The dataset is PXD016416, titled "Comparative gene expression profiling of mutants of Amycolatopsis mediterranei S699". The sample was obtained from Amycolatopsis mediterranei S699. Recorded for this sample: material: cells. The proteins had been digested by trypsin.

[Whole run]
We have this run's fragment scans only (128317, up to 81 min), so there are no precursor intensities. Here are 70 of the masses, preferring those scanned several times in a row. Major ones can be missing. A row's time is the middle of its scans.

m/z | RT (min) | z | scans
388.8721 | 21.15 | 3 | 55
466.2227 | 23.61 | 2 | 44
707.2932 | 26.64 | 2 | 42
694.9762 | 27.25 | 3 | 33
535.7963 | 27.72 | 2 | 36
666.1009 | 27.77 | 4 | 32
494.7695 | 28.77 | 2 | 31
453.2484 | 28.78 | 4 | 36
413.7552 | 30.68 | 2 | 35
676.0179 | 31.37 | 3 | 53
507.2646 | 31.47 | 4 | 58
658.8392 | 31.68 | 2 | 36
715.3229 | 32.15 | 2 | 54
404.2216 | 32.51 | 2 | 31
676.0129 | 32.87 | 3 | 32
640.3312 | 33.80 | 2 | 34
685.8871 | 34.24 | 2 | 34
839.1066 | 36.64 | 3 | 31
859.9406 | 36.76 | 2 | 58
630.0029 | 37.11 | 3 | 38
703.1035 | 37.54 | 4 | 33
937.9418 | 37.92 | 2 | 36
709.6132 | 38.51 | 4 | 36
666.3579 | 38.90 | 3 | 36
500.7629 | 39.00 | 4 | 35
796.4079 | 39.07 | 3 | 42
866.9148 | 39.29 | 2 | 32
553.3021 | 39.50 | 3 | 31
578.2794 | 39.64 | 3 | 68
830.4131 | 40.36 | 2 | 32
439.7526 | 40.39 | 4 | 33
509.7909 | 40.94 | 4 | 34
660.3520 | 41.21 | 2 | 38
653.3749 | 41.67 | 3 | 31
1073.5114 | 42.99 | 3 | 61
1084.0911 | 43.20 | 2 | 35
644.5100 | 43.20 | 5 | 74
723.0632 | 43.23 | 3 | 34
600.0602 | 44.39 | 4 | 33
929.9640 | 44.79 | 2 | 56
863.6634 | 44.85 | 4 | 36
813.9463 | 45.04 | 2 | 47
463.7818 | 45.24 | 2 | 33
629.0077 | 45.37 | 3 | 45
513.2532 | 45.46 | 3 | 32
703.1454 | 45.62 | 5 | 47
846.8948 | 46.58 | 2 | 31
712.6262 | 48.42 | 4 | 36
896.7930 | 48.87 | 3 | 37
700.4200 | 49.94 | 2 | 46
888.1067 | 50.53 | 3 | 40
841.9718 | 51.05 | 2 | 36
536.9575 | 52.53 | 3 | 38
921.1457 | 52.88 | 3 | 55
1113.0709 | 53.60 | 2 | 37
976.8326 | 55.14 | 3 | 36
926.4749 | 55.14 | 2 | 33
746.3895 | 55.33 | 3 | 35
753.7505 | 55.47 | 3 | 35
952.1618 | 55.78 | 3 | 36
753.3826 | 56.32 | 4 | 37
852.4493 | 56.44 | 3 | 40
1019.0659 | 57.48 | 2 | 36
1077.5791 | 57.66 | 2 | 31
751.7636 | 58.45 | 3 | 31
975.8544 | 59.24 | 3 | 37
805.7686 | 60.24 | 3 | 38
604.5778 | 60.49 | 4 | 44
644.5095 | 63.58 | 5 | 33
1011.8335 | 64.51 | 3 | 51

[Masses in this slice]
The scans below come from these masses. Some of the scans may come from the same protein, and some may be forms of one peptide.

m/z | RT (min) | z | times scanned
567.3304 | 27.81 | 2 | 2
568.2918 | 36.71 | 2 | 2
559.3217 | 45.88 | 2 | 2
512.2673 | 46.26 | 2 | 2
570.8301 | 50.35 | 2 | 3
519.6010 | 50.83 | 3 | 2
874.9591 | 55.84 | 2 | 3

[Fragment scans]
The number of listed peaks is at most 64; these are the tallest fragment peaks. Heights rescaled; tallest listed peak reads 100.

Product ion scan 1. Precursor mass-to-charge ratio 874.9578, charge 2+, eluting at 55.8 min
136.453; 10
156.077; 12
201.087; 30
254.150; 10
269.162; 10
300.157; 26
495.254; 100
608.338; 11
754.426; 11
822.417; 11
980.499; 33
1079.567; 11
Plausible peptides:
* EAVLEQVASDVLPELH, very high, 99%
Peak assignments: 156.077 y_1, 269.162 y_2, 495.254 y_4, 608.338 y_5, 980.499 y_9, 1079.567 y_10, 201.087 b_2, 300.157 b_3

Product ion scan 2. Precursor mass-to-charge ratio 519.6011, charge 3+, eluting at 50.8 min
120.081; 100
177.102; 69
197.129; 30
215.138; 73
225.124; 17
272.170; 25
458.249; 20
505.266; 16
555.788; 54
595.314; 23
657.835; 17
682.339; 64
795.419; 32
Plausible peptides:
* ELGFTDVISHWPR, very high, 99%
Peak assignments: 272.170 y_2, 458.249 y_3, 595.314 y_4, 682.339 y_5, 795.419 y_6, 505.266 y_8²⁺, 555.788 y_9²⁺, 657.835 y_11²⁺, 225.124 b_2-H2O, 215.138 a_2, 120.081 immonium F

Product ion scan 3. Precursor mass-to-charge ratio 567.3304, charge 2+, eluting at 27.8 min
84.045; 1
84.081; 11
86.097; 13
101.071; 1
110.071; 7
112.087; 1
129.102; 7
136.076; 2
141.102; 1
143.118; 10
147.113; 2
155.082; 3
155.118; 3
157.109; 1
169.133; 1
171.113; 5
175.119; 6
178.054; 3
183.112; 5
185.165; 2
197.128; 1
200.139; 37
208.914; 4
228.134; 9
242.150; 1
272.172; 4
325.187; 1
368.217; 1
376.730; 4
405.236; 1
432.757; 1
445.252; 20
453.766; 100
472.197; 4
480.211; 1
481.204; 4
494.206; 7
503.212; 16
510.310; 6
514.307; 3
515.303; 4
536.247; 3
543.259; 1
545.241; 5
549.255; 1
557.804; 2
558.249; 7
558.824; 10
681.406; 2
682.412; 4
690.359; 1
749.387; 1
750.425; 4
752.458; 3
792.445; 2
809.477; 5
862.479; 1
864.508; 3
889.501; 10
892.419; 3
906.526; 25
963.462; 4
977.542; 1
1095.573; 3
Plausible peptides:
* NLPGPVQRPR, very high, 99%
Peak assignments: 175.119 y_1, 272.172 y_2, 752.458 y_6, 376.730 y_6²⁺, 809.477 y_7, 405.236 y_7²⁺, 906.526 y_8, 453.766 y_8²⁺, 510.310 y_9²⁺, 228.134 b_2, 325.187 b_3, 157.109 y_1-H2O, 368.217 y_6-NH3²⁺, 792.445 y_7-NH3, 889.501 y_8-NH3, 445.252 y_8-NH3²⁺, 200.139 a_2, 155.082 int PG, 169.133 int PV-CO, 197.128 int PV, 84.045 immonium Q-NH3, 86.097 immonium L/I, 101.071 immonium Q, 112.087 immonium R-NH3

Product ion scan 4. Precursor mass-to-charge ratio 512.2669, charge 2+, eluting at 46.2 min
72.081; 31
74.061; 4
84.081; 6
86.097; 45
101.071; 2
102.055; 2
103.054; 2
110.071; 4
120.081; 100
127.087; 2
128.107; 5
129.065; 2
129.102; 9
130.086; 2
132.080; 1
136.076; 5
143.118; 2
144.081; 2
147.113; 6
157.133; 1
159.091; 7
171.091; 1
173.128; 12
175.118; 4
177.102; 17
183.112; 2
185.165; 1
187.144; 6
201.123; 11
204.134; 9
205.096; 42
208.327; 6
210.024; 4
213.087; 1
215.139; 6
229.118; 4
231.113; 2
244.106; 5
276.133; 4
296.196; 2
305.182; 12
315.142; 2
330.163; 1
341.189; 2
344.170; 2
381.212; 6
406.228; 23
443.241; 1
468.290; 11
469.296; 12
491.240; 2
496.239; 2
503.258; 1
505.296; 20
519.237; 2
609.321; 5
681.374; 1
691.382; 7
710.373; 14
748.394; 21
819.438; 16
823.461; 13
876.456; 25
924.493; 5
Plausible peptides:
* FGAGWVTTGK, very high, 99%
Peak assignments: 147.113 y_1, 204.134 y_2, 305.182 y_3, 406.228 y_4, 505.296 y_5, 691.382 y_6, 748.394 y_7, 819.438 y_8, 876.456 y_9, 205.096 b_2, 276.133 b_3, 519.237 b_5, 129.102 y_1-H2O, 130.086 y_1-NH3, 315.142 b_4-H2O, 177.102 a_2, 491.240 a_5, 503.258 prec-H2O²⁺, 101.071 int GA-CO, 129.065 int GA, 173.128 int VT-CO, 183.112 int VT-H2O, 201.123 int VT, 244.106 int GW, 72.081 immonium V, 74.061 immonium T, 84.081 immonium K-NH3, 120.081 immonium F, 159.091 immonium W

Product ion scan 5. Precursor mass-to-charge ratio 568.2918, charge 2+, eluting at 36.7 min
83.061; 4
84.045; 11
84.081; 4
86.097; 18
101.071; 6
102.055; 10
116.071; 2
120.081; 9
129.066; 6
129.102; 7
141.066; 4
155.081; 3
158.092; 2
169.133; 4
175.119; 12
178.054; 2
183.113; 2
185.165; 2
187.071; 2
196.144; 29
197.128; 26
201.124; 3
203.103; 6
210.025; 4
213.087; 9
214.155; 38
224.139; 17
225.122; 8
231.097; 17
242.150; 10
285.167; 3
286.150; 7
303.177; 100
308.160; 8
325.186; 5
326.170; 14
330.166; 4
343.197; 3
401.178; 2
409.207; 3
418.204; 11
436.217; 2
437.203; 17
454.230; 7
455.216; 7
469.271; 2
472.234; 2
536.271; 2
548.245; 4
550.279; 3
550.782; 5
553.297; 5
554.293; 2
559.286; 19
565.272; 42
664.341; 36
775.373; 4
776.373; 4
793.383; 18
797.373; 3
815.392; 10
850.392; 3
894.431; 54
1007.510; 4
Plausible peptides:
* QLTEVFDQR, very high, 99%
Peak assignments: 175.119 y_1, 303.177 y_2, 418.204 y_3, 565.272 y_4, 664.341 y_5, 793.383 y_6, 894.431 y_7, 1007.510 y_8, 242.150 b_2, 343.197 b_3, 158.092 y_1-NH3, 285.167 y_2-H2O, 286.150 y_2-NH3, 401.178 y_3-NH3, 548.245 y_4-NH3, 775.373 y_6-H2O, 224.139 b_2-H2O, 225.122 b_2-NH3, 325.186 b_3-H2O, 326.170 b_3-NH3, 454.230 b_4-H2O, 455.216 b_4-NH3, 553.297 b_5-H2O, 815.392 b_7-H2O, 101.071 a_1, 214.155 a_2, 559.286 prec-H2O²⁺, 203.103 int TE-CO, 213.087 int TE-H2O, 231.097 int TE, 330.166 int TEV, 84.045 immonium E-H2O, 86.097 immonium L/I, 102.055 immonium E, 120.081 immonium F

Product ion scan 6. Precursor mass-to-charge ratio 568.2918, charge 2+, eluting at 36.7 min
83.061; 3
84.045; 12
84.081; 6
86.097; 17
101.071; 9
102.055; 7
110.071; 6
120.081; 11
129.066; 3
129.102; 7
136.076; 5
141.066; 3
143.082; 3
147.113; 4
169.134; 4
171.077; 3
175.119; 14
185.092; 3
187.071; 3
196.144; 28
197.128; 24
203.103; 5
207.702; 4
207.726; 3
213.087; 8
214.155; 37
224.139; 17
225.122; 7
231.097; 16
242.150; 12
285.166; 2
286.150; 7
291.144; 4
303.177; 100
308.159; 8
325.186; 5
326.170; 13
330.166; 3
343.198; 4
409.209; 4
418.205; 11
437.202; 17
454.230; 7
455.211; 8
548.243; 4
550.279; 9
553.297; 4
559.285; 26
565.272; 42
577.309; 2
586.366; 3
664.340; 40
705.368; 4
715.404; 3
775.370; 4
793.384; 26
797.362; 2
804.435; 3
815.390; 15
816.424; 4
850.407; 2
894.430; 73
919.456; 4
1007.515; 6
Same precursor as scan 5 and at about the same time. Recurring here: scan 5's y_1, y_2, y_3, y_4, y_5, y_6, y_7 and y_8.
Plausible peptides:
* QLTEVFDQR, very high, 99%
Peak assignments: 175.119 y_1, 303.177 y_2, 418.205 y_3, 565.272 y_4, 664.340 y_5, 793.384 y_6, 894.430 y_7, 1007.515 y_8, 242.150 b_2, 343.198 b_3, 285.166 y_2-H2O, 286.150 y_2-NH3, 548.243 y_4-NH3, 775.370 y_6-H2O, 224.139 b_2-H2O, 225.122 b_2-NH3, 325.186 b_3-H2O, 326.170 b_3-NH3, 454.230 b_4-H2O, 455.211 b_4-NH3, 553.297 b_5-H2O, 815.390 b_7-H2O, 101.071 a_1, 214.155 a_2, 559.285 prec-H2O²⁺, 203.103 int TE-CO, 213.087 int TE-H2O, 231.097 int TE, 330.166 int TEV, 84.045 immonium E-H2O, 86.097 immonium L/I, 102.055 immonium E, 120.081 immonium F

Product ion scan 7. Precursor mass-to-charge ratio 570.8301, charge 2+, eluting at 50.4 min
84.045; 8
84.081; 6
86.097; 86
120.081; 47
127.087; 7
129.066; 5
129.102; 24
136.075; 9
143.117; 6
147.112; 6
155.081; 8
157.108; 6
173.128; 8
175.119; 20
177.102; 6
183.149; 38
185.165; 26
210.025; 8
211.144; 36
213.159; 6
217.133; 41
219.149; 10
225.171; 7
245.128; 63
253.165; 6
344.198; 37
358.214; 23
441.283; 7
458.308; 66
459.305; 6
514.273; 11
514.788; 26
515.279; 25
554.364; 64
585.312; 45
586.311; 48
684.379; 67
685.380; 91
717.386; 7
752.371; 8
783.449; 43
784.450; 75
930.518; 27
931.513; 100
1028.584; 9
Plausible peptides:
* LPFVVAANGPR, very high, 99%
Peak assignments: 175.119 y_1, 514.273 y_5, 585.312 y_6, 684.379 y_7, 783.449 y_8, 930.518 y_9, 211.144 b_2, 358.214 b_3, 157.108 y_1-H2O, 183.149 a_2, 344.198 int PFV, 86.097 immonium L/I, 120.081 immonium F

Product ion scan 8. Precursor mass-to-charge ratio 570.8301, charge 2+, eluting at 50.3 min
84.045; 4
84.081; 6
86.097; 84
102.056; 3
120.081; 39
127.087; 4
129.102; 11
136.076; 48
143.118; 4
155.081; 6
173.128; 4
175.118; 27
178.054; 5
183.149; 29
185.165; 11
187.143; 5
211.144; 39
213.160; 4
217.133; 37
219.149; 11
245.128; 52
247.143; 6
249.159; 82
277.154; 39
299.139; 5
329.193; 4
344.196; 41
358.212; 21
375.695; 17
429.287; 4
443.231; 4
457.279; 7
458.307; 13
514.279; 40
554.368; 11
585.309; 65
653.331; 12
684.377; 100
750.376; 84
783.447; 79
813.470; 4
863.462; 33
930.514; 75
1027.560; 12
Same precursor as scan 7 and at about the same time. The peaks in common include scan 7's b_2, b_3, y_1, y_6, y_7, y_8 and y_9.
Plausible peptides:
* LPFVVAANGPR, very high, 99%
Peak assignments: 175.118 y_1, 329.193 y_3, 443.231 y_4, 585.309 y_6, 684.377 y_7, 783.447 y_8, 930.514 y_9, 1027.560 y_10, 211.144 b_2, 358.212 b_3, 457.279 b_4, 183.149 a_2, 429.287 a_4, 127.087 int GP-CO, 155.081 int GP, 217.133 int PF-CO, 219.149 int FV-CO, 245.128 int PF, 247.143 int FV, 344.196 int PFV, 86.097 immonium L/I, 120.081 immonium F

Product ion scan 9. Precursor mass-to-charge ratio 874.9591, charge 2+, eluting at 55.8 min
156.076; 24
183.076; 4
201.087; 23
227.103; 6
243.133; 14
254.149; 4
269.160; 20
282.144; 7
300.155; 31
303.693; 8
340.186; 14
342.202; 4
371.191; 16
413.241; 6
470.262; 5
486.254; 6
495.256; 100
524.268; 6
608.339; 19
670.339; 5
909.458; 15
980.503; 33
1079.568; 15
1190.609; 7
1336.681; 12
The same precursor as scan 1 and at about the same time. Shared peaks include that scan's b_2, b_3, y_1, y_2, y_4, y_5, y_9 and y_10.
Plausible peptides:
* EAVLEQVASDVLPELH, very high, 99%
Peak assignments: 156.076 y_1, 269.160 y_2, 495.256 y_4, 608.339 y_5, 909.458 y_8, 980.503 y_9, 1079.568 y_10, 1336.681 y_12, 201.087 b_2, 300.155 b_3, 413.241 b_4, 670.339 b_6, 1190.609 y_11-NH3, 183.076 b_2-H2O, 282.144 b_3-H2O, 524.268 b_5-H2O, 227.103 int PE, 243.133 int LE, 340.186 int LPE, 342.202 int VLE, 371.191 int LEQ, 470.262 int VLEQ

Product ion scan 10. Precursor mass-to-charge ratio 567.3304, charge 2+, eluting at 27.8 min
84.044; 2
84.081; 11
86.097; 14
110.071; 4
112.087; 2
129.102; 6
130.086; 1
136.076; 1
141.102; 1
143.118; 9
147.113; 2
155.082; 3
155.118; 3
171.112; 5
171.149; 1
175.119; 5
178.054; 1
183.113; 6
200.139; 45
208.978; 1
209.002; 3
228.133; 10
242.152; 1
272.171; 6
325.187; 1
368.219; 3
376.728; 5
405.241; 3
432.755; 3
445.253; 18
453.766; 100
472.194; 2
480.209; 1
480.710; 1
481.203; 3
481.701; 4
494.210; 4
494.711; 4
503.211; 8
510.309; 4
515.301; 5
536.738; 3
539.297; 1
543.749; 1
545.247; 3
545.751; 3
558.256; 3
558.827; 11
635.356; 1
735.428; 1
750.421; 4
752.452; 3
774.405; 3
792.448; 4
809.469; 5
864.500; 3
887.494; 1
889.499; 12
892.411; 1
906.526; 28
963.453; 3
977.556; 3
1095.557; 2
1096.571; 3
Same precursor as scan 3 and at about the same time. Recurring here: that scan's y_2, y_6, y_6²⁺, y_7, y_7²⁺, y_8, y_8²⁺ and y_9²⁺.
Plausible peptides:
* NLPGPVQRPR, very high, 99%
Peak assignments: 175.119 y_1, 272.171 y_2, 752.452 y_6, 376.728 y_6²⁺, 809.469 y_7, 405.241 y_7²⁺, 906.526 y_8, 453.766 y_8²⁺, 510.309 y_9²⁺, 228.133 b_2, 325.187 b_3, 735.428 y_6-NH3, 368.219 y_6-NH3²⁺, 792.448 y_7-NH3, 889.499 y_8-NH3, 445.253 y_8-NH3²⁺, 200.139 a_2, 155.082 int PG, 84.044 immonium Q-NH3, 86.097 immonium L/I, 112.087 immonium R-NH3

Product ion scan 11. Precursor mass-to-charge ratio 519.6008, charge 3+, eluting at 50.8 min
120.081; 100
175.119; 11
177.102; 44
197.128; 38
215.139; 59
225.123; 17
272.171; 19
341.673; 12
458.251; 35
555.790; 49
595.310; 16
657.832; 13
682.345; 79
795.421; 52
The same precursor as scan 2 and at about the same time. Shared peaks include scan 2's y_2, y_3, y_4, y_5, y_6, y_9²⁺ and y_11²⁺.
Plausible peptides:
* ELGFTDVISHWPR, very high, 99%
Peak assignments: 175.119 y_1, 272.171 y_2, 458.251 y_3, 595.310 y_4, 682.345 y_5, 341.673 y_5²⁺, 795.421 y_6, 555.790 y_9²⁺, 657.832 y_11²⁺, 225.123 b_2-H2O, 215.139 a_2, 120.081 immonium F

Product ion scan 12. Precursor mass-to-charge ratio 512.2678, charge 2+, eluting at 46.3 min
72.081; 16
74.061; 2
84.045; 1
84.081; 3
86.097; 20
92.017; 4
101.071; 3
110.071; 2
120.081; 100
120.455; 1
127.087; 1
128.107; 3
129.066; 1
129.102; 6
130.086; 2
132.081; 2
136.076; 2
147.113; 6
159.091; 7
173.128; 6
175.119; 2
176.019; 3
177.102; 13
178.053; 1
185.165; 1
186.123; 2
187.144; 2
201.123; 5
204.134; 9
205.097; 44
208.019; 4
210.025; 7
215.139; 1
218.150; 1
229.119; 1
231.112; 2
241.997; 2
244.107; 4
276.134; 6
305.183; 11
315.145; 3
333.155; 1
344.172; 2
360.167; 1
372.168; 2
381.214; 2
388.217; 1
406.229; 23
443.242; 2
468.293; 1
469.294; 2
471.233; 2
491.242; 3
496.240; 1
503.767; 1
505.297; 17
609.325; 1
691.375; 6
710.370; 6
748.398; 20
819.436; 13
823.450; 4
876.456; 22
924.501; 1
Same precursor as scan 4 and at about the same time. The peaks in common include scan 4's y_2, y_3, y_4, y_5, y_6, y_7, y_8 and y_9.
Plausible peptides:
* FGAGWVTTGK, very high, 99%
Peak assignments: 147.113 y_1, 204.134 y_2, 305.183 y_3, 406.229 y_4, 505.297 y_5, 691.375 y_6, 748.398 y_7, 819.436 y_8, 876.456 y_9, 205.097 b_2, 276.134 b_3, 333.155 b_4, 129.102 y_1-H2O, 130.086 y_1-NH3, 186.123 y_2-H2O, 388.217 y_4-H2O, 315.145 b_4-H2O, 177.102 a_2, 101.071 int GA-CO, 129.066 int GA, 173.128 int VT-CO, 201.123 int VT, 244.107 int GW, 372.168 int GAGW, 72.081 immonium V, 74.061 immonium T, 84.081 immonium K-NH3, 120.081 immonium F, 159.091 immonium W

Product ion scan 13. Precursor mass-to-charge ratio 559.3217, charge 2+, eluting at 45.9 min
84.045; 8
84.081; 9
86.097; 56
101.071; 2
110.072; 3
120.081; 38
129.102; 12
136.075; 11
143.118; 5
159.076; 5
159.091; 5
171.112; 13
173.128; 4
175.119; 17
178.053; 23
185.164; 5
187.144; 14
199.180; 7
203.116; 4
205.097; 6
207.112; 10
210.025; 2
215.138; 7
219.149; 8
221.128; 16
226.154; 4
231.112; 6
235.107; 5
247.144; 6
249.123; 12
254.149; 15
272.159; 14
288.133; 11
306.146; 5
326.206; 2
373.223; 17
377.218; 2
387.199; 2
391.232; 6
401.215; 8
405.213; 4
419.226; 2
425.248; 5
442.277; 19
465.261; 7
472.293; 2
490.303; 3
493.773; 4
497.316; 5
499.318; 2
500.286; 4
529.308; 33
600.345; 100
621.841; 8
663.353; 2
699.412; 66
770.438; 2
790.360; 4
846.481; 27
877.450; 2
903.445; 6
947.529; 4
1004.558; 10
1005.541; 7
Plausible peptides:
* LGTFVASPVAR, very high, 99%
Peak assignments: 175.119 y_1, 442.277 y_4, 529.308 y_5, 600.345 y_6, 699.412 y_7, 846.481 y_8, 947.529 y_9, 1004.558 y_10, 171.112 b_2, 272.159 b_3, 419.226 b_4, 425.248 y_4-NH3, 465.261 y_9-H2O²⁺, 493.773 y_10-H2O²⁺, 254.149 b_3-H2O, 401.215 b_4-H2O, 500.286 b_5-H2O, 143.118 a_2, 391.232 a_4, 159.076 int GT, 219.149 int FV-CO, 221.128 int TF-CO, 231.112 int TF-H2O, 247.144 int FV, 249.123 int TF, 288.133 int GTF-H2O, 306.146 int GTF, 405.213 int GTFV, 86.097 immonium L/I, 120.081 immonium F

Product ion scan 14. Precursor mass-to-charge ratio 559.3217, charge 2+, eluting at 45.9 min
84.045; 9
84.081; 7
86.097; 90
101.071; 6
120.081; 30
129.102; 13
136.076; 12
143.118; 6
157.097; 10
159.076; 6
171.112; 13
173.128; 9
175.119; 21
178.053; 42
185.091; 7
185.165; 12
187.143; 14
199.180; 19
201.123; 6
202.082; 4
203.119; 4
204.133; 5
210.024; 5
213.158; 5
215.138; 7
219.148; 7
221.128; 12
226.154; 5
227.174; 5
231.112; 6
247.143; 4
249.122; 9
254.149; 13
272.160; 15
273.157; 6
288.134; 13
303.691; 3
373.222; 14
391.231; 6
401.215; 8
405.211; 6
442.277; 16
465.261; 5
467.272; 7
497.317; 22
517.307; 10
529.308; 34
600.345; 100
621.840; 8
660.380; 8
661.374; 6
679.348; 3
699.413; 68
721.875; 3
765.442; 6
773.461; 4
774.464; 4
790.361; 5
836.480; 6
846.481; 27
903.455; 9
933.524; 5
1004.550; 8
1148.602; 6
The same precursor as scan 13 and at about the same time. The peaks in common include scan 13's b_3, y_1, y_4, y_5, y_6, y_7, y_8 and y_10.
Plausible peptides:
* LGTFVASPVAR, very high, 99%
Peak assignments: 175.119 y_1, 442.277 y_4, 529.308 y_5, 600.345 y_6, 699.413 y_7, 846.481 y_8, 1004.550 y_10, 171.112 b_2, 272.160 b_3, 465.261 y_9-H2O²⁺, 254.149 b_3-H2O, 401.215 b_4-H2O, 143.118 a_2, 157.097 int SP-CO, 159.076 int GT, 185.091 int SP, 219.148 int FV-CO, 221.128 int TF-CO, 231.112 int TF-H2O, 247.143 int FV, 249.122 int TF, 405.211 int GTFV, 86.097 immonium L/I, 120.081 immonium F

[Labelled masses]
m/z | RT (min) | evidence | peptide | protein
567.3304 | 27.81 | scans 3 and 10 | NLPGPVQRPR | Luciferase family protein (A0A9R0NQE7)
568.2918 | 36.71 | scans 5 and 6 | QLTEVFDQR | Luciferase family protein (A0A9R0NQE7)
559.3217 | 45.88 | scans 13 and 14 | LGTFVASPVAR | Luciferase family protein (A0A9R0NQE7)
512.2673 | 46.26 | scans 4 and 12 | FGAGWVTTGK | Luciferase family protein (A0A9R0NQE7)
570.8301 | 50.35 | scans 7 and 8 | LPFVVAANGPR | Luciferase family protein (A0A9R0NQE7)
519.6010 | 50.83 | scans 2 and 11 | ELGFTDVISHWPR | Luciferase family protein (A0A9R0NQE7)
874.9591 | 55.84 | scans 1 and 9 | EAVLEQVASDVLPELH | Luciferase family protein (A0A9R0NQE7)

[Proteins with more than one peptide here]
- Scans 1, 2, 3, 4, 5, 6, 7, 8, 9, 10, 11, 12, 13 and 14: 7 peptides of Luciferase family protein (RAM_01125, A0A9R0NQE7). These scans cover residues 66-76, 158-178, 186-195, 209-217, 257-269 and 278-293 of its 293 residues.